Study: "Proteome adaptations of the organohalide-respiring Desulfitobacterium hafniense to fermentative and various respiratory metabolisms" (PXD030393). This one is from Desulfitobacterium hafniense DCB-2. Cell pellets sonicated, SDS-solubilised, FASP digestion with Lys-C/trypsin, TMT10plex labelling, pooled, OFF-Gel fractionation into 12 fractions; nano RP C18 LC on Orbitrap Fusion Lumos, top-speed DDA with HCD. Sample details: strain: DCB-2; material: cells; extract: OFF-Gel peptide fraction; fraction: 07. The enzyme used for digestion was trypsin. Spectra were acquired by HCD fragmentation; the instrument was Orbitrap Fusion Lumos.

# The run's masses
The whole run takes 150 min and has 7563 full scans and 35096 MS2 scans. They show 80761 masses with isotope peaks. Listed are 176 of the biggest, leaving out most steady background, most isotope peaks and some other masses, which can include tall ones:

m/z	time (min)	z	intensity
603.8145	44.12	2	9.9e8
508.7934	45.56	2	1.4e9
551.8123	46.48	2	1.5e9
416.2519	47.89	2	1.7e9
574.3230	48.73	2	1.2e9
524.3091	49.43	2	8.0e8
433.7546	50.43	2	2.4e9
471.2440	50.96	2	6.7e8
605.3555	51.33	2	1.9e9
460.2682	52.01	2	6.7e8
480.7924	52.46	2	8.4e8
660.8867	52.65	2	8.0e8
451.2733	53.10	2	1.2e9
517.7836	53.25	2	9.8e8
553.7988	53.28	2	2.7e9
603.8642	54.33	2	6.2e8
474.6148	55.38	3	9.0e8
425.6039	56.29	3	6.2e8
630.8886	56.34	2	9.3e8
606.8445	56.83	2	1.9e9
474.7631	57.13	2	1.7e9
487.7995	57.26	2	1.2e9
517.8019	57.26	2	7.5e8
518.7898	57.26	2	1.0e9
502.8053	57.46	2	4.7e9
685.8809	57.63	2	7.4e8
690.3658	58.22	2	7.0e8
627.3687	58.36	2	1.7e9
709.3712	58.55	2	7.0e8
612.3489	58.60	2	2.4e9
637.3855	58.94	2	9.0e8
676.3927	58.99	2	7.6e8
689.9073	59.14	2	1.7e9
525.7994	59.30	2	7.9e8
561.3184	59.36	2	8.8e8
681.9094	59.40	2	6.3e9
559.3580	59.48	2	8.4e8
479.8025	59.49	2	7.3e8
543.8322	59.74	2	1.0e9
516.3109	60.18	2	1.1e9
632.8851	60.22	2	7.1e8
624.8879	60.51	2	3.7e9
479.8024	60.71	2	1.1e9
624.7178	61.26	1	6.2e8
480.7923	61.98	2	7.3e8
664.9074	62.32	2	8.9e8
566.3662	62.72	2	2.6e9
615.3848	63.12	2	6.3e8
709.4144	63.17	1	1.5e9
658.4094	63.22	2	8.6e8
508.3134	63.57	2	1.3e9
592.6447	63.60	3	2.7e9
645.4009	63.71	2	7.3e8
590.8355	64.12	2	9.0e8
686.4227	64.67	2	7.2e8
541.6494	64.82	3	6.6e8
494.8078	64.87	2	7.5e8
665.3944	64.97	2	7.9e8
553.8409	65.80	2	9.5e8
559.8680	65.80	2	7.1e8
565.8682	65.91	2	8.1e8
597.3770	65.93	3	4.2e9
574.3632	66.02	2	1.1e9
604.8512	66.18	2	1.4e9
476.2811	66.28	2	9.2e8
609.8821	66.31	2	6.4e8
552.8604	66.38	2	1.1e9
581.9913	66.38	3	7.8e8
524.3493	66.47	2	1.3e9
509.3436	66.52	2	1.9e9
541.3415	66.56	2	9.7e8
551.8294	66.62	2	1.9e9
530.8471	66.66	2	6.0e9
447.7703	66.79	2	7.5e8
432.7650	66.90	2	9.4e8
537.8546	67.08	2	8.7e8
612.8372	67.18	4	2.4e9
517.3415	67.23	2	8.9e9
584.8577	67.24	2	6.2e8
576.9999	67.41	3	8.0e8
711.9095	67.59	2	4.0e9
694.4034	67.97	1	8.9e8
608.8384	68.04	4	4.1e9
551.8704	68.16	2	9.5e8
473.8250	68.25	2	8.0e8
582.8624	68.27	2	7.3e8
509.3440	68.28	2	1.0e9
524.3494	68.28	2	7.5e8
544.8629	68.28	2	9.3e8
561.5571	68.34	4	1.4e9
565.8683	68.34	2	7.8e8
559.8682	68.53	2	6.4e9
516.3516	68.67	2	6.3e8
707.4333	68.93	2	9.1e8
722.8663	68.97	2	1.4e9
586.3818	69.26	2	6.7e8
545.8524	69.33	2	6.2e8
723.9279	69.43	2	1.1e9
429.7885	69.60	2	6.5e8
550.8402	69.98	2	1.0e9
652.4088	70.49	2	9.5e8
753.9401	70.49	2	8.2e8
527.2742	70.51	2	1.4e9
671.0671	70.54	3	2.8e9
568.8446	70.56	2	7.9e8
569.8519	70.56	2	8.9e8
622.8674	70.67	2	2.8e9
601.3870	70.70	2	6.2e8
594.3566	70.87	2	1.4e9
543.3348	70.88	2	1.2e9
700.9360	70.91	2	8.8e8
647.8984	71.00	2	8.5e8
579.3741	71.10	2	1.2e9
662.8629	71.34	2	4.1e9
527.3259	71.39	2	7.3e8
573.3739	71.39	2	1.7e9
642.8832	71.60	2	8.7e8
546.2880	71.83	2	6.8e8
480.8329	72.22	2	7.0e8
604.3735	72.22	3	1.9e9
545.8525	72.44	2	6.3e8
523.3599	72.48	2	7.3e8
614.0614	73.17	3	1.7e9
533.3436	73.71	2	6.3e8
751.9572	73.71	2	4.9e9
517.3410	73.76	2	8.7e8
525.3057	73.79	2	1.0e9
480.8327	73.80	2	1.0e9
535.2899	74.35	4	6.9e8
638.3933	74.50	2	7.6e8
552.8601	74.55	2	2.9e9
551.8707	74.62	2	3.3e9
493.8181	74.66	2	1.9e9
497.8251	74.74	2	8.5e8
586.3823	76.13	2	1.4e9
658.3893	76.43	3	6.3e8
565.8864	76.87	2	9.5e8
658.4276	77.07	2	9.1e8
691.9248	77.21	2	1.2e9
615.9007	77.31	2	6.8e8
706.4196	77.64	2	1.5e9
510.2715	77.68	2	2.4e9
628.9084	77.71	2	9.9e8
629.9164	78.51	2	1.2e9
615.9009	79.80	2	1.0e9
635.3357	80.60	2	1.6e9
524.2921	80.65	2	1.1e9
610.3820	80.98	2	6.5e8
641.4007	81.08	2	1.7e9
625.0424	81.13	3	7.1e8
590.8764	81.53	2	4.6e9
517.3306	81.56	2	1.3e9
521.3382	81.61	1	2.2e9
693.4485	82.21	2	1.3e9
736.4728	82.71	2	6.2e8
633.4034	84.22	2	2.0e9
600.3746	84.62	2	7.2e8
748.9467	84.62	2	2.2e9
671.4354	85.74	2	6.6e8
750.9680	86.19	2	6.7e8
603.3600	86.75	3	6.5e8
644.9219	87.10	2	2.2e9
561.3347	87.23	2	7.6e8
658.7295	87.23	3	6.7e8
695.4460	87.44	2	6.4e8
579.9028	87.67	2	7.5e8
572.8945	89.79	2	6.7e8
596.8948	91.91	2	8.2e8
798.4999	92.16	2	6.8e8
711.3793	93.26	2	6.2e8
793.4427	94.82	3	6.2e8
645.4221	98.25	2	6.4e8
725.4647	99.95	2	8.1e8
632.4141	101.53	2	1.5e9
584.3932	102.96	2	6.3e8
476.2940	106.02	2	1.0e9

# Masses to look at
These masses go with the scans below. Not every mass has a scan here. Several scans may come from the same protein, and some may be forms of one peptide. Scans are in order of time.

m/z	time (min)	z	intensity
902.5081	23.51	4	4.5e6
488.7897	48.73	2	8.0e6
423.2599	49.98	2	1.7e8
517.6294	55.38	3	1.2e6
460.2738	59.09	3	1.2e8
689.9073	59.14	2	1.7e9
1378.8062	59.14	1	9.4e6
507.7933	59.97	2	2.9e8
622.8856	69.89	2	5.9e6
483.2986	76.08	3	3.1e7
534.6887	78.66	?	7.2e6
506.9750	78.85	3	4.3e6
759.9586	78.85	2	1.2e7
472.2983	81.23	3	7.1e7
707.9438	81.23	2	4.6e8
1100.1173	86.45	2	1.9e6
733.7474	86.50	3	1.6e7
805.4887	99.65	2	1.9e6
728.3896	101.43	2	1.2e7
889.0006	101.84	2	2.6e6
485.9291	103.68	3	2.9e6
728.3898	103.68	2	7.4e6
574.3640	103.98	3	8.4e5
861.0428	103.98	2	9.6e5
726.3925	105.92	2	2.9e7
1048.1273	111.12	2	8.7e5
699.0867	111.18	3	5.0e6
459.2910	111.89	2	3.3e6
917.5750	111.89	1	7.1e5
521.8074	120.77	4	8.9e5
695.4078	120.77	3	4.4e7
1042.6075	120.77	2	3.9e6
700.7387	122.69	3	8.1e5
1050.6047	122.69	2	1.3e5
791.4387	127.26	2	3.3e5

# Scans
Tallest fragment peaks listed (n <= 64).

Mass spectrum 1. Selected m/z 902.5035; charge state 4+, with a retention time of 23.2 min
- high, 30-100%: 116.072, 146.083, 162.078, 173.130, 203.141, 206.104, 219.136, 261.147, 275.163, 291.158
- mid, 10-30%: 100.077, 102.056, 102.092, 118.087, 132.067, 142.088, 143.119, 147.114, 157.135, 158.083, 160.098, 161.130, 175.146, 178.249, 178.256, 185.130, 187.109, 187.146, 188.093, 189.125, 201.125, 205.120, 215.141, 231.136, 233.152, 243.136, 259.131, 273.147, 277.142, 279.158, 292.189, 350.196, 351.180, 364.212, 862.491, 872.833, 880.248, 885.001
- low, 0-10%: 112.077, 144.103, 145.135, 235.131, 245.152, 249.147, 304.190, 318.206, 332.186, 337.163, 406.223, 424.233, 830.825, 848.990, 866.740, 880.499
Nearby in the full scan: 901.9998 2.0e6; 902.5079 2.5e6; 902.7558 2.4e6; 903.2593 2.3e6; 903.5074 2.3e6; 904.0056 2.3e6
Assigned peaks: -
Best candidate: no reliable match

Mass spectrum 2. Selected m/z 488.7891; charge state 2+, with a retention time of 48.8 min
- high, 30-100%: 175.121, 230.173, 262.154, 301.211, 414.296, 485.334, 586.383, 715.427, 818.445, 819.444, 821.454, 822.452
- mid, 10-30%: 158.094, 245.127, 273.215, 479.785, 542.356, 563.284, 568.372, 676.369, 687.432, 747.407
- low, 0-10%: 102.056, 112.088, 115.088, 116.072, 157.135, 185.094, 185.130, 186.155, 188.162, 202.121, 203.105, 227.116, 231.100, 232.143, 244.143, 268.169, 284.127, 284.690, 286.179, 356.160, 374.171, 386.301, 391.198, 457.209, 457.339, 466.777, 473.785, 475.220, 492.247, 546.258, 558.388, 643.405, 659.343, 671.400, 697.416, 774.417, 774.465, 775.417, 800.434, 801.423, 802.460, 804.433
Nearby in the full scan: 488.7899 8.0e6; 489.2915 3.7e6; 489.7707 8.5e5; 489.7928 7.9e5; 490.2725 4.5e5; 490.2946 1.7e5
Assigned peaks: y1 +R at 175.121; y2 +S at 262.154; y3 +E at 391.198; y4 +T at 492.247; y5 +A at 563.284; y6 +L at 676.369; b1 +[TMT6plex]-A at 301.211; b2 +L at 414.296; b3 +A at 485.334; b4 +T at 586.383; b5 +E at 715.427; b6 +S at 802.460; y1-17 at 158.094; y2-18 at 244.143; y2-17 at 245.127; y3-17 at 374.171; y4-17 at 475.220; y5-17 at 546.258; y6-17 at 659.343; b4-18 at 568.372; b5-18 at 697.416; a1 at 273.215; a2 at 386.301; a3 at 457.339; a4 at 558.388; a5 at 687.432; a6 at 774.465; p-18(2+) at 479.785; internal LA-28 at 157.135; internal LA at 185.130; internal TE-28 at 203.105; internal TE at 231.100; internal LAT-18 at 268.169; internal LAT at 286.179; imm. E at 102.056; imm. R-17 at 112.088; intact tag at 230.173
Best candidate: [TMT6plex]-ALATESR
Reliability: near certain
Next best: n/a
From: ABC transporter related (Dhaf_2999, B8FYU9)

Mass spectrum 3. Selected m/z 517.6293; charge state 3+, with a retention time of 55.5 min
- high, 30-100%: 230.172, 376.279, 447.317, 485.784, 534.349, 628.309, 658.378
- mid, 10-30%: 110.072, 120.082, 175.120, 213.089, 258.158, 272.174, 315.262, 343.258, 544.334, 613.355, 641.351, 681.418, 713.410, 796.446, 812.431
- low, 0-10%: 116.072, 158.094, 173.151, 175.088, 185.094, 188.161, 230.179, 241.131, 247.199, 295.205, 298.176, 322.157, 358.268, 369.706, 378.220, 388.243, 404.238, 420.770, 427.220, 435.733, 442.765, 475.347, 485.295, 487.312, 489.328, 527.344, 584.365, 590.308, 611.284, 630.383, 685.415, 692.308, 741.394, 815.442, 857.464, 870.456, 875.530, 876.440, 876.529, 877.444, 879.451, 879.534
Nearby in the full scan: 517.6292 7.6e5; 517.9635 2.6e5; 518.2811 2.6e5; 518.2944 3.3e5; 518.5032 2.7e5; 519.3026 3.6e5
Assigned peaks: y1 +K[TMT6plex] at 376.279; y2 +A at 447.317; y3 +S at 534.349; y4 +F at 681.418; y5 +D at 796.446; b1 +[TMT6plex]-K at 358.268; b2 +E at 487.312; b3 +G at 544.334; b4 +N at 658.378; b5(2+) +P at 378.220; b6 +D at 870.456; b6(2+) at 435.733; b4-17 at 641.351; b5-17(2+) at 369.706; b6-17(2+) at 427.220; a4 at 630.383; imm. F at 120.082; intact tag at 230.172
Best candidate: [TMT6plex]-KEGNPDFSAK[TMT6plex]
Reliability: toss-up
Next best: K[TMT6plex]EGNPDFSAK[TMT6plex], toss-up
The site of the modification is ambiguous.
From: Iron-sulfur cluster carrier protein (DSY3438, Q24RW5)

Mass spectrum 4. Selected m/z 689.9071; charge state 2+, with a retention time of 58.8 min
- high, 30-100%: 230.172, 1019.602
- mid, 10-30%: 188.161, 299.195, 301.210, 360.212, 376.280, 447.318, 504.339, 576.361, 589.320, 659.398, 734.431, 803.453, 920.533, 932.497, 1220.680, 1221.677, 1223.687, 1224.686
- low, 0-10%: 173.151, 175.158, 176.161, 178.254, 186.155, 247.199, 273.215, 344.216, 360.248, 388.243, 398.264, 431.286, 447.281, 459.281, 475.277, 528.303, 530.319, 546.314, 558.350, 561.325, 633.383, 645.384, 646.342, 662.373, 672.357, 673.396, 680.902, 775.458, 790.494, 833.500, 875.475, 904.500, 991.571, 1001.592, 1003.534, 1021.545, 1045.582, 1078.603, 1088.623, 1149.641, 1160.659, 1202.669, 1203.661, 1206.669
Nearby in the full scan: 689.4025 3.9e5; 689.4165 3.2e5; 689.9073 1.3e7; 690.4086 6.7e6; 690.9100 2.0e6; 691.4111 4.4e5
Assigned peaks: y1 +K[TMT6plex] at 376.280; y2 +A at 447.318; y3 +E at 576.361; y5 +TL at 790.494; y7 +SN at 991.571; y8 +S at 1078.603; b1 +[TMT6plex]-A at 301.210; b2 +S at 388.243; b3 +S at 475.277; b4 +N at 589.320; b6 +TL at 803.453; b7 +E at 932.497; b8 +A at 1003.534; y3-18 at 558.350; b5-18 at 672.357; a1 at 273.215; a2 at 360.248; a3 at 447.281; a4 at 561.325; a6 at 775.458; a7 at 904.500; p-18(2+) at 680.902; intact tag at 230.172
Best candidate: [TMT6plex]-ASSNTLEAK[TMT6plex]
Reliability: near certain
Next best: n/a
From: Rqc2 homolog RqcH (rqcH, B8FSE3)

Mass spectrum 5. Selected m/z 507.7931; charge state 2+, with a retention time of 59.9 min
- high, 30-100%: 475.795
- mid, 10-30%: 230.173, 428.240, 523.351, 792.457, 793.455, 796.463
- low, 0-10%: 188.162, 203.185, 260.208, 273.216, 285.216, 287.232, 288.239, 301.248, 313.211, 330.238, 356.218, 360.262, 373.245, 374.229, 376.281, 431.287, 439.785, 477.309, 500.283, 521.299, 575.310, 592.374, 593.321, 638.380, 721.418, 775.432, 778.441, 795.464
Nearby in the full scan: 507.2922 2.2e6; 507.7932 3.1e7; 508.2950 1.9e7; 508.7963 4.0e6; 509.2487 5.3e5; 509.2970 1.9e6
Assigned peaks: -
Best candidate: no peptide assigned

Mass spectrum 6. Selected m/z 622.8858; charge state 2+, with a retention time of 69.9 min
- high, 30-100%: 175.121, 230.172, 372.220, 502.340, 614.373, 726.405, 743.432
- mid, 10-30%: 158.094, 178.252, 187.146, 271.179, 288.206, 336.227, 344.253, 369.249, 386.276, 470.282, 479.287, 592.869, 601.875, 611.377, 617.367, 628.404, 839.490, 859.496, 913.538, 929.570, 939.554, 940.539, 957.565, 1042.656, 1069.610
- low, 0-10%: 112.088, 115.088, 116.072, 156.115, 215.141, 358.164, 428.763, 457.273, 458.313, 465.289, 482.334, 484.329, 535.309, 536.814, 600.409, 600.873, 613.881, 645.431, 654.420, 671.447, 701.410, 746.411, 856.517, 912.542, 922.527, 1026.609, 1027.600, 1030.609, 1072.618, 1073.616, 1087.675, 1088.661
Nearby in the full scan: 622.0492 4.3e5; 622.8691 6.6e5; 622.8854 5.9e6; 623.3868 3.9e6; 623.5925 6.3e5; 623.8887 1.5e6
Assigned peaks: y1 +R at 175.121; y2 +L at 288.206; y4 +LT at 502.340; y5 +D at 617.367; y6 +E at 746.411; y7 +I at 859.496; b1 +[TMT6plex]-R at 386.276; b3 +IE at 628.404; b4 +D at 743.432; b4(2+) at 372.220; b5 +L at 856.517; b5(2+) at 428.763; b6 +T at 957.565; b6(2+) at 479.287; y1-17 at 158.094; y2-17 at 271.179; y4-18 at 484.329; b2-17 at 482.334; b3-17 at 611.377; b4-17 at 726.405; b5-17 at 839.490; b6-18 at 939.554; b6-17 at 940.539; b6-18(2+) at 470.282; a3 at 600.409; a6 at 929.570; p-18(2+) at 613.881; p-17(2+) at 614.373; internal LT-28 at 187.146; internal LT at 215.141; internal IED at 358.164; imm. R-17 at 112.088; intact tag at 230.172
Best candidate: [TMT6plex]-RIEDLTLR
Reliability: near certain
Next best: n/a
From: Putative signal transduction protein with CBS and DRTGG domains (Dhaf_2409, B8FTK3)

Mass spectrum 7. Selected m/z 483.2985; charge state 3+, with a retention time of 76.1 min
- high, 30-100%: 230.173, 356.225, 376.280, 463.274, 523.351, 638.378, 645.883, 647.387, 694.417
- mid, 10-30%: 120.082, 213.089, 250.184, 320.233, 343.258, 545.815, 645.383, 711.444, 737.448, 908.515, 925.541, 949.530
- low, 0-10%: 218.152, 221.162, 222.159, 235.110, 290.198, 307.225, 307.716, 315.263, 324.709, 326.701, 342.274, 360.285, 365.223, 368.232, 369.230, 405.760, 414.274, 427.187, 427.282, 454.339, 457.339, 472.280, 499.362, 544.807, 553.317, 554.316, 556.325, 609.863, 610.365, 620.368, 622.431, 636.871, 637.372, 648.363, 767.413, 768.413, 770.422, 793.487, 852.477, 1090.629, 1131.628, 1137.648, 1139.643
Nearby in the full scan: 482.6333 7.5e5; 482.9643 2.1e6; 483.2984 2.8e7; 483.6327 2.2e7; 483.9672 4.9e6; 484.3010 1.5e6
Assigned peaks: y1 +K[TMT6plex] at 376.280; y2 +F at 523.351; y3 +D at 638.378; y4 +V at 737.448; y4(2+) at 369.230; y5 +D at 852.477; y6 +P at 949.530; y7(2+) +R at 553.317; b1 +[TMT6plex]-I at 343.258; b2 +R at 499.362; b2(2+) at 250.184; b4 +PD at 711.444; b4(2+) at 356.225; b5(2+) +V at 405.760; b6 +D at 925.541; b6(2+) at 463.274; y3-18 at 620.368; y7-17(2+) at 544.807; b3-17(2+) at 290.198; b4-17 at 694.417; b5-17 at 793.487; b6-17 at 908.515; a1 at 315.263; internal PD at 213.089; internal PDVD at 427.187; imm. F at 120.082; intact tag at 230.173
Best candidate: [TMT6plex]-IRPDVDFK[TMT6plex]
Reliability: near certain
Next best: n/a
From: Transcriptional regulator, LysR family (Dhaf_0263, B8G0R2)

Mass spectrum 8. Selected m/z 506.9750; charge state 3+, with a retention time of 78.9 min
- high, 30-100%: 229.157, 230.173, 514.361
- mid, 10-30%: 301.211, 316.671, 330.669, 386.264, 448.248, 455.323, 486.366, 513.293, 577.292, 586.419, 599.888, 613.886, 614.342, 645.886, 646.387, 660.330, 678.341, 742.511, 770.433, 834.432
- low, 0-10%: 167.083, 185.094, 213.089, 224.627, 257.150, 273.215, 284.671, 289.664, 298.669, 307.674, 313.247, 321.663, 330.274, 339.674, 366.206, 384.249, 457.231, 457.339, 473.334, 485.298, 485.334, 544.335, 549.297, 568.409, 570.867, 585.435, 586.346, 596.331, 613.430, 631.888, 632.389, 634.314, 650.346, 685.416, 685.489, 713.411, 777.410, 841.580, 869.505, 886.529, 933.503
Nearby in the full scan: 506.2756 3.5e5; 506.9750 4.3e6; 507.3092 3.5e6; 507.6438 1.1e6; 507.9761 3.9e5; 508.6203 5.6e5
Assigned peaks: y2 +PL at 229.157; y3 +K[TMT6plex] at 586.419; y4 +V at 685.489; y5 +G at 742.511; y6 +V at 841.580; b1 +[TMT6plex]-A at 301.211; b2 +M[Oxidation] at 448.248; b3 +E at 577.292; b4 +T at 678.341; b5 +V at 777.410; b6 +G at 834.432; b7 +V at 933.503; b8(2+) +K[TMT6plex] at 645.886; y3-18 at 568.409; b2-64 at 384.249; b3-64 at 513.293; b4-64 at 614.342; b4-18 at 660.330; b5-64 at 713.411; b6-64 at 770.433; b7-64 at 869.505; a1 at 273.215; a3 at 549.297; a4 at 650.346; internal GVK[TMT6plex] at 514.361; internal VGVK[TMT6plex] at 613.430; intact tag at 230.173; b8(2+) 13C at 646.387
Best candidate: [TMT6plex]-AM[Oxidation]ETVGVK[TMT6plex]PL
Reliability: near certain
Next best: n/a
From: Peptidase T (pepT, B8G1J0)

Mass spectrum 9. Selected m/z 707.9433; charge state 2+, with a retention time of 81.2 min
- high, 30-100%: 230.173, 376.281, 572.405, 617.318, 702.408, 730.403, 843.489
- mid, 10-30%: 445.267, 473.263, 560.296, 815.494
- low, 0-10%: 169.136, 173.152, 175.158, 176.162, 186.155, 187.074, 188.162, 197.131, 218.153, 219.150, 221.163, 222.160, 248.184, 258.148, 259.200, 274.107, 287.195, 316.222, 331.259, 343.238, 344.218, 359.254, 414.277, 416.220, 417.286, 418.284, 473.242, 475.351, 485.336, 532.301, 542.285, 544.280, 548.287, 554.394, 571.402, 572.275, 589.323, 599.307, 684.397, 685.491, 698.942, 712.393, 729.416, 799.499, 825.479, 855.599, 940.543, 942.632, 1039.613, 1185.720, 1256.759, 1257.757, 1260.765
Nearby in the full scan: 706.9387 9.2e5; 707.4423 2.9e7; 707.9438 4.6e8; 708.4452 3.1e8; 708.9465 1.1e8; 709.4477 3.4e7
Assigned peaks: y1 +K[TMT6plex] at 376.281; y2 +V at 475.351; y3 +P at 572.405; y4 +I at 685.491; y6 +GL at 855.599; y7 +S at 942.632; b1 +[TMT6plex]-G at 287.195; b2 +G at 344.218; b3 +E at 473.263; b4 +S at 560.296; b5 +G at 617.318; b6 +L at 730.403; b7 +I at 843.489; b8 +P at 940.543; b9 +V at 1039.613; y1-17 at 359.254; y3-18 at 554.394; b4-18 at 542.285; b5-18 at 599.307; b6-18 at 712.393; b7-18 at 825.479; a1 at 259.200; a2 at 316.222; a3 at 445.267; a4 at 532.301; a5 at 589.323; a6 at 702.408; a7 at 815.494; p-18(2+) at 698.942; internal PV-28 at 169.136; internal GE at 187.074; internal PV at 197.131; internal SGL at 258.148; internal GES at 274.107; intact tag at 230.173
Best candidate: [TMT6plex]-GGESGLIPVK[TMT6plex]
Reliability: near certain
Next best: n/a
From: Iron-sulfur cluster carrier protein (DSY3438, Q24RW5)

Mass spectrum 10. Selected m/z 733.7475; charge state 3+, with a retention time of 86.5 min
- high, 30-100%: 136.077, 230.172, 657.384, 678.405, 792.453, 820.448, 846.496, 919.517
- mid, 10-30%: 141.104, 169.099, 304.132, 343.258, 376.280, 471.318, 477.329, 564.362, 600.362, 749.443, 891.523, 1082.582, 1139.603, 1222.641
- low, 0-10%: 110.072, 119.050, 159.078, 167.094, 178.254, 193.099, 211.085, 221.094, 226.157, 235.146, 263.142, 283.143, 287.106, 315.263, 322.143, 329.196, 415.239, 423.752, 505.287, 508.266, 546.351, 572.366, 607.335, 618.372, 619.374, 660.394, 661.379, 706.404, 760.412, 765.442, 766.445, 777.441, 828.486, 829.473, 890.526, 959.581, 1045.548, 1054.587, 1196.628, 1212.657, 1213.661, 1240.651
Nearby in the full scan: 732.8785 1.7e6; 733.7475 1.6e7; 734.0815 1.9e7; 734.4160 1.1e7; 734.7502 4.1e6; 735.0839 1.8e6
Assigned peaks: y1 +K[TMT6plex] at 376.280; y2 +T at 477.329; y3 +S at 564.362; y4 +N at 678.405; y5 +A at 749.443; y6 +P at 846.496; y6(2+) at 423.752; y7 +L at 959.581; b1 +[TMT6plex]-I at 343.258; b2 +Q at 471.318; b3 +E at 600.362; b4 +G at 657.384; b5 +Y at 820.448; b6 +V at 919.517; b7 +Y at 1082.582; b8 +G at 1139.603; b9 +T at 1240.651; y3-18 at 546.351; y4-18 at 660.394; y4-17 at 661.379; y6-18 at 828.486; y6-17 at 829.473; y6-17(2+) at 415.239; b9-18 at 1222.641; a1 at 315.263; a3 at 572.366; a5 at 792.453; a6 at 891.523; a7 at 1054.587; a9 at 1212.657; internal PA-28 at 141.104; internal GT at 159.078; internal PA at 169.099; internal GY-28 at 193.099; internal GY at 221.094; internal YV-28 at 235.146; internal YV at 263.142; internal PAN at 283.143; internal YGT-18 at 304.132; internal YGT at 322.143; imm. Y at 136.077; intact tag at 230.172; a9 13C at 1213.661
Best candidate: [TMT6plex]-IQEGYVYGTLPANSTK[TMT6plex]
Reliability: near certain
Next best: n/a
From: Peptidase T (pepT, B8G1J0)

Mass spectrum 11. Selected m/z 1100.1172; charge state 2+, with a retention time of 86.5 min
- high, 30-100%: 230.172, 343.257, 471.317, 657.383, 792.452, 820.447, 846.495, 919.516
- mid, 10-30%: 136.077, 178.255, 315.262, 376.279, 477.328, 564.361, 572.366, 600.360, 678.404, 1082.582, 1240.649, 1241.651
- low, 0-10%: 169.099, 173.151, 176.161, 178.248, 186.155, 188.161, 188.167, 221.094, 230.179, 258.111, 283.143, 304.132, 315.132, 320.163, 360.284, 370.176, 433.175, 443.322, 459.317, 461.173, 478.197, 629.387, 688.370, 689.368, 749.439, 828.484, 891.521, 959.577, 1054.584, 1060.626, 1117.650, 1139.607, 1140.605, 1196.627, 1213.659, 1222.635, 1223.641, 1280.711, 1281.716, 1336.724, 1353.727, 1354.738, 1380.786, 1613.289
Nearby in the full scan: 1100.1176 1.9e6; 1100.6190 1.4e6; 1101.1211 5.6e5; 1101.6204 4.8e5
Same neutral mass as scan 10, at another charge and at about the same time. The peaks in common include scan 10's b9, y1, y2, y3, y4, y5, y6 and y7.
Assigned peaks: y1 +K[TMT6plex] at 376.279; y2 +T at 477.328; y3 +S at 564.361; y4 +N at 678.404; y5 +A at 749.439; y6 +P at 846.495; y7 +L at 959.577; y8 +T at 1060.626; y9 +G at 1117.650; y10 +Y at 1280.711; b1 +[TMT6plex]-I at 343.257; b2 +Q at 471.317; b3 +E at 600.360; b4 +G at 657.383; b5 +Y at 820.447; b6 +V at 919.516; b7 +Y at 1082.582; b8 +G at 1139.607; b9 +T at 1240.649; b10 +L at 1353.727; y2-18 at 459.317; y6-18 at 828.484; b9-18 at 1222.635; a1 at 315.262; a2 at 443.322; a3 at 572.366; a4 at 629.387; a5 at 792.452; a6 at 891.521; a7 at 1054.584; internal PA at 169.099; internal GY at 221.094; internal QE at 258.111; internal PAN at 283.143; internal QEG at 315.132; internal GYV at 320.163; internal PANS at 370.176; internal QEGY at 478.197; imm. Y at 136.077; intact tag at 230.172; b8 13C at 1140.605; b9-18 13C at 1223.641; b9 13C at 1241.651; y10 13C at 1281.716; b10 13C at 1354.738
Best candidate: [TMT6plex]-IQEGYVYGTLPANSTK[TMT6plex]
Reliability: near certain
Next best: n/a
From: Peptidase T (pepT, B8G1J0)

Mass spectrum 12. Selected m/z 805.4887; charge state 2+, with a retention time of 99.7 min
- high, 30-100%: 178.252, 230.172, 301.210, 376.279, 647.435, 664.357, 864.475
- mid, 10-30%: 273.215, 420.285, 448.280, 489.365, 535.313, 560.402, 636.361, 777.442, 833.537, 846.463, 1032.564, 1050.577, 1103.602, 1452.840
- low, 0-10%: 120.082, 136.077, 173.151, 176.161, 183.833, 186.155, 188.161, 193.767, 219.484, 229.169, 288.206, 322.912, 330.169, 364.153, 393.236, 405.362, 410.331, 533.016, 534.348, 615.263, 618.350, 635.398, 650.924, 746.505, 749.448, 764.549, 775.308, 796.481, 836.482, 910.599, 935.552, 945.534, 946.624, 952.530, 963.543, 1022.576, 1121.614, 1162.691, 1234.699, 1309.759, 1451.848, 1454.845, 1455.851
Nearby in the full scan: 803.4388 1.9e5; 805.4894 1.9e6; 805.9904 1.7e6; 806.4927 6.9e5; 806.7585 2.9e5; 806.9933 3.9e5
Assigned peaks: y1 +K[TMT6plex] at 376.279; y2 +L at 489.365; y3 +A at 560.402; y4 +S at 647.435; y5 +V at 746.505; y6 +S at 833.537; y7 +L at 946.624; y9 +SE at 1162.691; y10 +F at 1309.759; b1 +[TMT6plex]-A at 301.210; b2 +F at 448.280; b3 +S at 535.313; b4 +E at 664.357; b5 +L at 777.442; b6 +S at 864.475; b7 +V at 963.543; b8 +S at 1050.577; b9 +A at 1121.614; b10 +L at 1234.699; b6-18 at 846.463; b7-18 at 945.534; b8-18 at 1032.564; b9-18 at 1103.602; a1 at 273.215; a2 at 420.285; a4 at 636.361; a5 at 749.448; a6 at 836.482; a7 at 935.552; a8 at 1022.576; p-18(2+) at 796.481; internal SEL at 330.169; internal FSE at 364.153; imm. F at 120.082; intact tag at 230.172
Best candidate: [TMT6plex]-AFSELSVSALK[TMT6plex]
Reliability: near certain
Next best: n/a
From: YoaS (Dhaf_4239, B8FUH6)

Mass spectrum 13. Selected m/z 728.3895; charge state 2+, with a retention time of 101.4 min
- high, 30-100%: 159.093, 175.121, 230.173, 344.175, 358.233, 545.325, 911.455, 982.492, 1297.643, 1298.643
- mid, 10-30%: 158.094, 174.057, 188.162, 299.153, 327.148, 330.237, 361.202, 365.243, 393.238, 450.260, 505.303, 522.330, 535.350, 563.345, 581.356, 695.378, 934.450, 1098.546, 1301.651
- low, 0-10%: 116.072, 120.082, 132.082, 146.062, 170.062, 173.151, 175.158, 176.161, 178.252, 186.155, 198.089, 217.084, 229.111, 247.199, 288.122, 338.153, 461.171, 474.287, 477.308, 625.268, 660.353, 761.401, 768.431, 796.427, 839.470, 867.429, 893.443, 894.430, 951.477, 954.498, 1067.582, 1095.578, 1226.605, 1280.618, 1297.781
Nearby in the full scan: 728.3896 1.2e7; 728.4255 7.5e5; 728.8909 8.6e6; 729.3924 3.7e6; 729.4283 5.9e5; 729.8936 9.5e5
Assigned peaks: y1 +R at 175.121; y2 +W at 361.202; y3 +I at 474.287; y4 +A at 545.325; y5 +D at 660.353; y6 +T at 761.401; y7 +W[Trp->Kynurenin] at 951.477; y8 +F at 1098.546; b1 +[TMT6plex]-Q at 358.233; b2 +F at 505.303; b3 +W[Trp->Kynurenin] at 695.378; b4 +T at 796.427; b5 +D at 911.455; b6 +A at 982.492; b7 +I at 1095.578; y1-17 at 158.094; y2-17 at 344.175; y7-17 at 934.450; b5-18 at 893.443; b5-17 at 894.430; a1 at 330.237; a2 at 477.308; a4 at 768.431; a6 at 954.498; a7 at 1067.582; internal TD at 217.084; internal TDA at 288.122; internal FW[Trp->Kynurenin] at 338.153; imm. F at 120.082; imm. W at 159.093; intact tag at 230.173
Best candidate: [TMT6plex]-QFW[Trp->Kynurenin]TDAIWR
Reliability: very likely
Next best: n/a
From: Iron-sulfur cluster carrier protein (DSY3438, Q24RW5)

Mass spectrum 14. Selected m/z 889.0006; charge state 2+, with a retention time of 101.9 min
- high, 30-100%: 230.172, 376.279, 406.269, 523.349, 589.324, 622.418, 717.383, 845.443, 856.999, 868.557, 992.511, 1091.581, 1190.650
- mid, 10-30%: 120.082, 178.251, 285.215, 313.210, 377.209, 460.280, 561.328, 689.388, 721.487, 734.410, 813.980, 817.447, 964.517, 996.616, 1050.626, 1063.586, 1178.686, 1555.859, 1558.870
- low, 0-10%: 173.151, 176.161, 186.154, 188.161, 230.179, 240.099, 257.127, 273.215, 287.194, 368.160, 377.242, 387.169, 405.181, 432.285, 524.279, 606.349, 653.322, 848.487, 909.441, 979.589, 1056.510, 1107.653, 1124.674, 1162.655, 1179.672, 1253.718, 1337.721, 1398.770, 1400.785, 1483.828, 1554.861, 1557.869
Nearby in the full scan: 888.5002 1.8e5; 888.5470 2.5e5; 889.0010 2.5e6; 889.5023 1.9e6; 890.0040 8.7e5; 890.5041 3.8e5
Assigned peaks: y1 +K[TMT6plex] at 376.279; y2 +F at 523.349; y3 +V at 622.418; y4 +V at 721.487; y5 +F at 868.557; y6 +Q at 996.616; y7 +Q at 1124.674; y8 +E at 1253.718; y9 +F at 1400.785; b1 +[TMT6plex]-M[Oxidation] at 377.209; b2 +F at 524.279; b3 +E at 653.322; b5 +QQ at 909.441; b6 +F at 1056.510; y6-17 at 979.589; y7-17 at 1107.653; b2-64 at 460.280; b3-64 at 589.324; b4-64 at 717.383; b5-64 at 845.443; b6-64 at 992.511; b7-64 at 1091.581; b8-64 at 1190.650; b9-64 at 1337.721; p-64(2+) at 856.999; internal FEQ-18 at 387.169; internal FEQ at 405.181; imm. F at 120.082; intact tag at 230.172
Best candidate: [TMT6plex]-M[Oxidation]FEQQFVVFK[TMT6plex]
Reliability: near certain
Next best: n/a
From: Transcriptional regulator, LysR family (Dhaf_0263, B8G0R2)

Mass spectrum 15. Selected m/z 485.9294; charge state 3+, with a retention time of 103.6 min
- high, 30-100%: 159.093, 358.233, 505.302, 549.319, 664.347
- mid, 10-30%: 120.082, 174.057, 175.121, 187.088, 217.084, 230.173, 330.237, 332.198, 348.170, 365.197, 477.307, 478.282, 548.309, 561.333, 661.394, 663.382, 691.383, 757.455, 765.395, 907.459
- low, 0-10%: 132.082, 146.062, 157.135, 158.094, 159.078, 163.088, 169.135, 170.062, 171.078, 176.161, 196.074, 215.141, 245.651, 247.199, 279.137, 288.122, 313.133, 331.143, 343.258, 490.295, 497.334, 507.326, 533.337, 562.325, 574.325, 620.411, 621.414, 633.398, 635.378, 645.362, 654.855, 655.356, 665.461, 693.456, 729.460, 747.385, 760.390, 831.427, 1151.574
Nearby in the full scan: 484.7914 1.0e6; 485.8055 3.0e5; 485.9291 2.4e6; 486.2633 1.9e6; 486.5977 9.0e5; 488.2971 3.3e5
Same neutral mass as scan 13, in a different charge state, but 2 min later. A modification may sit on another residue here, which would move the fragments between the two sites. Recurring here: scan 13's b1, b2 and y1.
Assigned peaks: y1 +R at 175.121; y2 +W[Trp->Kynurenin] at 365.197; y3 +I at 478.282; y4 +A at 549.319; y5 +D at 664.347; y6 +T at 765.395; b1 +[TMT6plex]-Q at 358.233; b2 +F at 505.302; b3 +W at 691.383; b5 +TD at 907.459; y1-17 at 158.094; y2-17 at 348.170; y6-18 at 747.385; a1 at 330.237; a2 at 477.307; a3 at 663.382; internal TD at 217.084; internal TDA at 288.122; imm. F at 120.082; imm. W at 159.093; intact tag at 230.173
Best candidate: [TMT6plex]-QFWTDAIW[Trp->Kynurenin]R
Reliability: very likely
Next best: n/a
From: Iron-sulfur cluster carrier protein (DSY3438, Q24RW5)

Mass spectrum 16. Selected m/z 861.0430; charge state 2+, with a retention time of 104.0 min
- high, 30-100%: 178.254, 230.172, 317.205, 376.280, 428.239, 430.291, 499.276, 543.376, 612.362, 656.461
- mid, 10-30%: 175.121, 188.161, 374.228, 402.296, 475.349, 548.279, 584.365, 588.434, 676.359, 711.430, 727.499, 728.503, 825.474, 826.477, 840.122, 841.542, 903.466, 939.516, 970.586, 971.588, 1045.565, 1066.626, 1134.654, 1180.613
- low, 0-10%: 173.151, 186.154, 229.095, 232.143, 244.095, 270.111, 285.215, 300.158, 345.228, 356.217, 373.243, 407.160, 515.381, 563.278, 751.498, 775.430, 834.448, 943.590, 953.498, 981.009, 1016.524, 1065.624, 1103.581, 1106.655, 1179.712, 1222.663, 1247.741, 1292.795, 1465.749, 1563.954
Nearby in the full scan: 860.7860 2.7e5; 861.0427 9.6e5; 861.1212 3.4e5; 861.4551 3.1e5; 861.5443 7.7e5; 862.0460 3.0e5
Assigned peaks: y1 +K[TMT6plex] at 376.280; y2 +V at 475.349; y3 +I at 588.434; y4 +Y at 751.498; y7 +ANE at 1065.624; b1 +[TMT6plex]-S at 317.205; b2 +I at 430.291; b3 +L at 543.376; b4 +L at 656.461; b5 +A at 727.499; b6 +N at 841.542; b7 +E at 970.586; a2 at 402.296; a3 at 515.381; internal NEY at 407.160; intact tag at 230.172; b7 13C at 971.588
Best candidate: [TMT6plex]-SILLANEYIVK[TMT6plex]
Reliability: near certain
Next best: n/a
From: Peptidase T (pepT, B8G1J0)

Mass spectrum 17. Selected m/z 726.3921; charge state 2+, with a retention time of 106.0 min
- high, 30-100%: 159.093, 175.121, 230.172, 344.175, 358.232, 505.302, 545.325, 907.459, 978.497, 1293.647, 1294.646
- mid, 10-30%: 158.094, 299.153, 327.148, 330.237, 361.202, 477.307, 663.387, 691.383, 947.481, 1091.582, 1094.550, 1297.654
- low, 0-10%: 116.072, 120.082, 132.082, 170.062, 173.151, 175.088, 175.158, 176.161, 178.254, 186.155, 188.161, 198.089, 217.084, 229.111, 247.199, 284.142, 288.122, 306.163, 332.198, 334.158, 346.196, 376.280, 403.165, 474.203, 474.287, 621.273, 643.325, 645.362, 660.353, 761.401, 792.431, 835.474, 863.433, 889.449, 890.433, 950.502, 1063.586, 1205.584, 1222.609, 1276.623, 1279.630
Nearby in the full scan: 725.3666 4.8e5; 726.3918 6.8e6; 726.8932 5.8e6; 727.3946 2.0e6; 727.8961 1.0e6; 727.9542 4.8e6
Relative to scan 13, the neutral mass is about 3.99 Da lighter. Shared peaks include scan 13's b1, b2, y1, y2, y3, y4, y5 and y6. Shifted by that mass: scan 13's b3 to 691.383, b4 to 792.431, b5 to 907.459, b6 to 978.497, b7 to 1091.582.
Assigned peaks: y1 +R at 175.121; y2 +W at 361.202; y3 +I at 474.287; y4 +A at 545.325; y5 +D at 660.353; y6 +T at 761.401; y7 +W at 947.481; y8 +F at 1094.550; b1 +[TMT6plex]-Q at 358.232; b2 +F at 505.302; b3 +W at 691.383; b4 +T at 792.431; b5 +D at 907.459; b6 +A at 978.497; b7 +I at 1091.582; y1-17 at 158.094; y2-17 at 344.175; y5-17 at 643.325; b5-18 at 889.449; b5-17 at 890.433; a1 at 330.237; a2 at 477.307; a3 at 663.387; a6 at 950.502; a7 at 1063.586; internal TD at 217.084; internal TDA at 288.122; internal FW-28 at 306.163; internal FW at 334.158; internal WTD at 403.165; internal WTDA at 474.203; imm. F at 120.082; imm. W at 159.093; intact tag at 230.172
Best candidate: [TMT6plex]-QFWTDAIWR
Reliability: near certain
Next best: n/a
From: Iron-sulfur cluster carrier protein (DSY3438, Q24RW5)

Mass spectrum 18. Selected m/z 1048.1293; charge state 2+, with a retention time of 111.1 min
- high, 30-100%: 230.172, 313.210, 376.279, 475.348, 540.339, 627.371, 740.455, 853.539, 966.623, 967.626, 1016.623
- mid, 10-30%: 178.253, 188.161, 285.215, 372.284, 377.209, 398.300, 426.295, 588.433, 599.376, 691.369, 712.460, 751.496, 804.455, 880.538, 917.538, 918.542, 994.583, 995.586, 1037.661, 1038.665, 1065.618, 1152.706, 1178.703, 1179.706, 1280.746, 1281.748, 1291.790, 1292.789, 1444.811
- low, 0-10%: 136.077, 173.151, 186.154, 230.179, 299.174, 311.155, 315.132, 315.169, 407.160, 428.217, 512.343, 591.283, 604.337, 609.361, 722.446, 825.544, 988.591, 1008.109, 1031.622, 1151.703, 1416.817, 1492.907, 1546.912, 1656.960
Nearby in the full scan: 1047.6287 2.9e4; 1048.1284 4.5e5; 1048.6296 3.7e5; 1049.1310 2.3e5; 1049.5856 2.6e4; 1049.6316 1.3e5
Relative to scan 16, this peptide measures about 374.17 Da heavier. Shared peaks include scan 16's y1, y2, y3, y4 and y7. Moved by the same mass: that scan's b1 to 691.369 (b4 here), b2 to 804.455 (b5 here), b3 to 917.538 (b6 here).
Assigned peaks: y1 +K[TMT6plex] at 376.279; y2 +V at 475.348; y3 +I at 588.433; y4 +Y at 751.496; y5 +E at 880.538; y6 +N at 994.583; y7 +A at 1065.618; y8 +L at 1178.703; y9 +L at 1291.790; b1 +[TMT6plex]-M[Oxidation] at 377.209; b3 +IN at 604.337; b4 +S at 691.369; b5 +I at 804.455; b6 +L at 917.538; b2-64 at 426.295; b3-64 at 540.339; b4-64 at 627.371; b5-64 at 740.455; b6-64 at 853.539; b7-64 at 966.623; b8-64 at 1037.661; b9-64 at 1151.703; b10-64 at 1280.746; internal LAN at 299.174; internal ANE at 315.132; internal INS at 315.169; internal NEY at 407.160; internal LANE at 428.217; imm. Y at 136.077; intact tag at 230.172; b6 13C at 918.542; b7-64 13C at 967.626; b8-64 13C at 1038.665; y8 13C at 1179.706; b10-64 13C at 1281.748
Best candidate: [TMT6plex]-M[Oxidation]INSILLANEYIVK[TMT6plex]
Reliability: near certain
Next best: n/a
From: Peptidase T (pepT, B8G1J0)

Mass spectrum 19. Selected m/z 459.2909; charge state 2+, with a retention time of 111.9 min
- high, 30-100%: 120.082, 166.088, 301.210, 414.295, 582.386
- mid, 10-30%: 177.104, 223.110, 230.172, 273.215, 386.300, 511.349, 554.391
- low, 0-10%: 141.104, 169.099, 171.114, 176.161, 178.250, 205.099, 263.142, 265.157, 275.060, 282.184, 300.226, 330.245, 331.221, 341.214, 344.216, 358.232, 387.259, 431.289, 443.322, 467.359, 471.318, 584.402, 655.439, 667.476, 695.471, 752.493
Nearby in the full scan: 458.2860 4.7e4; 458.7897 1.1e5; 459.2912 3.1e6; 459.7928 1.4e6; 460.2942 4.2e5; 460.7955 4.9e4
Assigned peaks: y1 +F at 166.088; y2 +G at 223.110; b1 +[TMT6plex]-A at 301.210; b2 +I at 414.295; b3 +P at 511.349; b4 +A at 582.386; b5 +I at 695.471; b6 +G at 752.493; y2-18 at 205.099; a1 at 273.215; a2 at 386.300; a4 at 554.391; a5 at 667.476; internal PA-28 at 141.104; internal PA at 169.099; internal IG at 171.114; internal IPA at 282.184; imm. F at 120.082; intact tag at 230.172
Best candidate: [TMT6plex]-AIPAIGF
Reliability: very likely
Next best: [TMT6plex]-ALPALGF, long shot
Mass alone cannot separate the I and L versions.
From: Peptidase T (pepT, B8G1J0)

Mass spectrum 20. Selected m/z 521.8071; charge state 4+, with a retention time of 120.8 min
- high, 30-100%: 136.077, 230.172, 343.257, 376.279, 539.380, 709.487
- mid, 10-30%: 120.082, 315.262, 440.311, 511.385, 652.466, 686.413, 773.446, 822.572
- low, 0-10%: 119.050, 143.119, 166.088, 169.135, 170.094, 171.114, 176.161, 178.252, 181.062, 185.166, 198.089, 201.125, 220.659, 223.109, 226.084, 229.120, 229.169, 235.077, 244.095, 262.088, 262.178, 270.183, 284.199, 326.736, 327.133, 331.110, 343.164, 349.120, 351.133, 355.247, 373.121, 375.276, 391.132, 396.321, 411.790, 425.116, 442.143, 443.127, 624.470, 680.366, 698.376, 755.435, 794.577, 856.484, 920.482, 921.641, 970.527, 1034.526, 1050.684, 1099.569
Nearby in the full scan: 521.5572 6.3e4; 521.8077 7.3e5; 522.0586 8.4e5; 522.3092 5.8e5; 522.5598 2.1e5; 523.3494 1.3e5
Assigned peaks: y1 +K[TMT6plex] at 376.279; y2(2+) +F at 262.178; y3 +Y at 686.413; y4 +S at 773.446; y5 +M[Oxidation] at 920.482; y6 +N at 1034.526; b1 +[TMT6plex]-I at 343.257; b2 +P at 440.311; b3 +V at 539.380; b4 +L at 652.466; b5 +G at 709.487; b6 +L at 822.572; b7 +V at 921.641; b8 +E at 1050.684; y4-18 at 755.435; y5-64 at 856.484; y6-64 at 970.527; y7-64 at 1099.569; a1 at 315.262; a3 at 511.385; a4 at 624.470; a6 at 794.577; internal LG-28 at 143.119; internal LG at 171.114; internal VE-28 at 201.125; internal EN-18 at 226.084; internal VE at 229.120; internal M[Oxidation]S at 235.077; internal EN at 244.095; internal NM[Oxidation] at 262.088; internal VLG at 270.183; internal LGL at 284.199; internal NM[Oxidation]S-18 at 331.110; internal VEN at 343.164; internal NM[Oxidation]S at 349.120; internal ENM[Oxidation]-18 at 373.121; internal ENM[Oxidation] at 391.132; imm. F at 120.082; imm. Y at 136.077; intact tag at 230.172
Best candidate: [TMT6plex]-IPVLGLVENM[Oxidation]SYFK[TMT6plex]
Reliability: near certain
Next best: n/a
From: Iron-sulfur cluster carrier protein (DSY3438, Q24RW5)

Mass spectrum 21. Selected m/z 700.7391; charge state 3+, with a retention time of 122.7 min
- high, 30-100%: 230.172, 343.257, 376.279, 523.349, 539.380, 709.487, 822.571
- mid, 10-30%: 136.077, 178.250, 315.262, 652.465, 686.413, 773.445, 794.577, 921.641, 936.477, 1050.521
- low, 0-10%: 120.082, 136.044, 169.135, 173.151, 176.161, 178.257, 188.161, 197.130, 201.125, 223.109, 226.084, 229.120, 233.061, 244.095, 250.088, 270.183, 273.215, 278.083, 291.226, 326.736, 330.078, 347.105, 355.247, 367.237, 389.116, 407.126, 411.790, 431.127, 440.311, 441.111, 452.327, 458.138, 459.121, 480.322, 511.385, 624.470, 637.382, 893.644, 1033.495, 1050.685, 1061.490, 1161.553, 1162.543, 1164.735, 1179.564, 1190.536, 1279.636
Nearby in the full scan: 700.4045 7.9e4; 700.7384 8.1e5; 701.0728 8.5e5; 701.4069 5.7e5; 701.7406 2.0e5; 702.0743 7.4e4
Relative to scan 20, this peptide measures about 16.00 Da heavier. Recurring here: that scan's b4, b5, b6, b7, b8, y1, y3 and y4. Shifted by that mass: that scan's y5 to 936.477, y6 to 1050.521.
Assigned peaks: y1 +K[TMT6plex] at 376.279; y2 +F at 523.349; y3 +Y at 686.413; y4 +S at 773.445; y5 +M[Dioxidation] at 936.477; y6 +N at 1050.521; y7 +E at 1179.564; b1 +[TMT6plex]-I at 343.257; b2 +P at 440.311; b3 +V at 539.380; b4 +L at 652.465; b5 +G at 709.487; b6 +L at 822.571; b7 +V at 921.641; b8 +E at 1050.685; b9 +N at 1164.735; y6-17 at 1033.495; y7-18 at 1161.553; y7-17 at 1162.543; a1 at 315.262; a3 at 511.385; a4 at 624.470; a6 at 794.577; a7 at 893.644; internal PV-28 at 169.135; internal PV at 197.130; internal VE-28 at 201.125; internal EN-18 at 226.084; internal VE at 229.120; internal EN at 244.095; internal NM[Dioxidation]-28 at 250.088; internal VLG at 270.183; internal NM[Dioxidation] at 278.083; internal PVLG at 367.237; internal ENM[Dioxidation]-18 at 389.116; internal ENM[Dioxidation] at 407.126; internal PVLGL at 480.322; imm. F at 120.082; imm. Y at 136.077; intact tag at 230.172
Best candidate: [TMT6plex]-IPVLGLVENM[Dioxidation]SYFK[TMT6plex]
Reliability: very likely
Next best: n/a
From: Iron-sulfur cluster carrier protein (DSY3438, Q24RW5)

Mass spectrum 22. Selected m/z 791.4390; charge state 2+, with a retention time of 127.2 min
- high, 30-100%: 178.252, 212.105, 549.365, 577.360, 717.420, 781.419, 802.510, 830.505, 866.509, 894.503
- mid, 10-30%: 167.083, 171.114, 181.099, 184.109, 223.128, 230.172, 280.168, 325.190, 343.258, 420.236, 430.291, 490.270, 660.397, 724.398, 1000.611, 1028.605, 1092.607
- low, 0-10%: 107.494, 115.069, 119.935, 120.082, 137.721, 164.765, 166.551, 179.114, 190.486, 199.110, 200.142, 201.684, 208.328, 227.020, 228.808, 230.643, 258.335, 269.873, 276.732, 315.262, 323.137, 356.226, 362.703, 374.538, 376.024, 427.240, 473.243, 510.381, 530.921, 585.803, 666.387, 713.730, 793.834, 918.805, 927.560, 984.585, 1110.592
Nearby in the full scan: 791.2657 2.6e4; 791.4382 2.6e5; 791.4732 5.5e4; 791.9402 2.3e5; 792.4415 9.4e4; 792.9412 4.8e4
Assigned peaks: y4 at 490.270; b1 +[TMT6plex]-L at 343.258; b2 +S at 430.291; b3 +F at 577.360; b4 +M[Oxidation] at 724.398; b5 +G at 781.419; b6 +L at 894.503; b8 +PT at 1092.607; y4-17 at 473.243; b4-64 at 660.397; b5-64 at 717.420; b6-64 at 830.505; b7-64 at 927.560; b8-64 at 1028.605; a1 at 315.262; a3 at 549.365; a6 at 866.509; internal PNL at 325.190; imm. F at 120.082; intact tag at 230.172
Best candidate: [TMT6plex]-LSFM[Oxidation]GLPTPNLF
Reliability: near certain
Next best: n/a
From: Peptidase T (pepT, B8G1J0)

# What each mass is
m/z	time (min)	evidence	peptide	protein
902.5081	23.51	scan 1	unlabelled	-
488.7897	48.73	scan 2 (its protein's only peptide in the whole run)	[TMT6plex]-ALATESR	ABC transporter related (B8FYU9) (rests on one peptide)
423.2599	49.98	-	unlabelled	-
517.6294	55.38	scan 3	[TMT6plex]-KEGNPDFSAK[TMT6plex] (site uncertain)	Iron-sulfur cluster carrier protein (Q24RW5)
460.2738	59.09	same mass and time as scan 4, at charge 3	[TMT6plex]-ASSNTLEAK[TMT6plex]	rqcH
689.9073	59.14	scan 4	[TMT6plex]-ASSNTLEAK[TMT6plex]	rqcH
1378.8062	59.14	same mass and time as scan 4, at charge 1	[TMT6plex]-ASSNTLEAK[TMT6plex]	rqcH
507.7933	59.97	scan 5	unlabelled	-
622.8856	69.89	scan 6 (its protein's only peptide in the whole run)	[TMT6plex]-RIEDLTLR	Putative signal transduction protein with CBS and DRTGG domains (B8FTK3) (rests on one peptide)
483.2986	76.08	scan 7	[TMT6plex]-IRPDVDFK[TMT6plex]	Transcriptional regulator, LysR family (B8G0R2)
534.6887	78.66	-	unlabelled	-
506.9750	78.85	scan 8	[TMT6plex]-AM[Oxidation]ETVGVK[TMT6plex]PL	pepT
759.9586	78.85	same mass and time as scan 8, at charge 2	[TMT6plex]-AM[Oxidation]ETVGVK[TMT6plex]PL	pepT
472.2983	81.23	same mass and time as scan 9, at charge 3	[TMT6plex]-GGESGLIPVK[TMT6plex]	Iron-sulfur cluster carrier protein (Q24RW5)
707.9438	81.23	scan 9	[TMT6plex]-GGESGLIPVK[TMT6plex]	Iron-sulfur cluster carrier protein (Q24RW5)
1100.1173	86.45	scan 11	[TMT6plex]-IQEGYVYGTLPANSTK[TMT6plex]	pepT
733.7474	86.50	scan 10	[TMT6plex]-IQEGYVYGTLPANSTK[TMT6plex]	pepT
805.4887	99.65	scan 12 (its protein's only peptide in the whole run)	[TMT6plex]-AFSELSVSALK[TMT6plex]	YoaS (B8FUH6) (rests on one peptide)
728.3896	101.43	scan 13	[TMT6plex]-QFW[Trp->Kynurenin]TDAIWR	Iron-sulfur cluster carrier protein (Q24RW5)
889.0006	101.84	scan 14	[TMT6plex]-M[Oxidation]FEQQFVVFK[TMT6plex]	Transcriptional regulator, LysR family (B8G0R2)
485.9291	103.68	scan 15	[TMT6plex]-QFWTDAIW[Trp->Kynurenin]R	Iron-sulfur cluster carrier protein (Q24RW5)
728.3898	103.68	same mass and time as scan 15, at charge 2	[TMT6plex]-QFWTDAIW[Trp->Kynurenin]R	Iron-sulfur cluster carrier protein (Q24RW5)
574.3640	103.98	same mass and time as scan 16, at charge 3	[TMT6plex]-SILLANEYIVK[TMT6plex]	pepT
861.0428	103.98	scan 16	[TMT6plex]-SILLANEYIVK[TMT6plex]	pepT
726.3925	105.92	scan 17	[TMT6plex]-QFWTDAIWR	Iron-sulfur cluster carrier protein (Q24RW5)
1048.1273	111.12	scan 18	[TMT6plex]-M[Oxidation]INSILLANEYIVK[TMT6plex]	pepT
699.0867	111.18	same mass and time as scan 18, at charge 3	[TMT6plex]-M[Oxidation]INSILLANEYIVK[TMT6plex]	pepT
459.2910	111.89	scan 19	[TMT6plex]-AIPAIGF	pepT
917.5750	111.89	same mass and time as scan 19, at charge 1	[TMT6plex]-AIPAIGF	pepT
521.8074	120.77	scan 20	[TMT6plex]-IPVLGLVENM[Oxidation]SYFK[TMT6plex]	Iron-sulfur cluster carrier protein (Q24RW5)
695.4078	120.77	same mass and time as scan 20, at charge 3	[TMT6plex]-IPVLGLVENM[Oxidation]SYFK[TMT6plex]	Iron-sulfur cluster carrier protein (Q24RW5)
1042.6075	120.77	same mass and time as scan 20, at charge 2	[TMT6plex]-IPVLGLVENM[Oxidation]SYFK[TMT6plex]	Iron-sulfur cluster carrier protein (Q24RW5)
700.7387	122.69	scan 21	[TMT6plex]-IPVLGLVENM[Dioxidation]SYFK[TMT6plex]	Iron-sulfur cluster carrier protein (Q24RW5)
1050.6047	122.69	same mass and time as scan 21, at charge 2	[TMT6plex]-IPVLGLVENM[Dioxidation]SYFK[TMT6plex]	Iron-sulfur cluster carrier protein (Q24RW5)
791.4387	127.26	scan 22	[TMT6plex]-LSFM[Oxidation]GLPTPNLF	pepT

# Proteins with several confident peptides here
- Scans 3, 9, 13, 15, 17, 20 and 21: 4 peptides of Iron-sulfur cluster carrier protein (DSY3438, Q24RW5). These scans cover residues 20-29, 93-102, 136-144 and 199-212 of its 282 residues.
- Scans 7 and 14: 2 peptides of Transcriptional regulator, LysR family (Dhaf_0263, B8G0R2). These scans cover residues 1-10 and 116-123 of its 322 residues.
- Scans 8, 10, 11, 16, 18, 19 and 22: 6 peptides of Peptidase T (pepT, B8G1J0). These scans cover residues 52-74, 232-245, 339-348 and 361-372 of its 410 residues.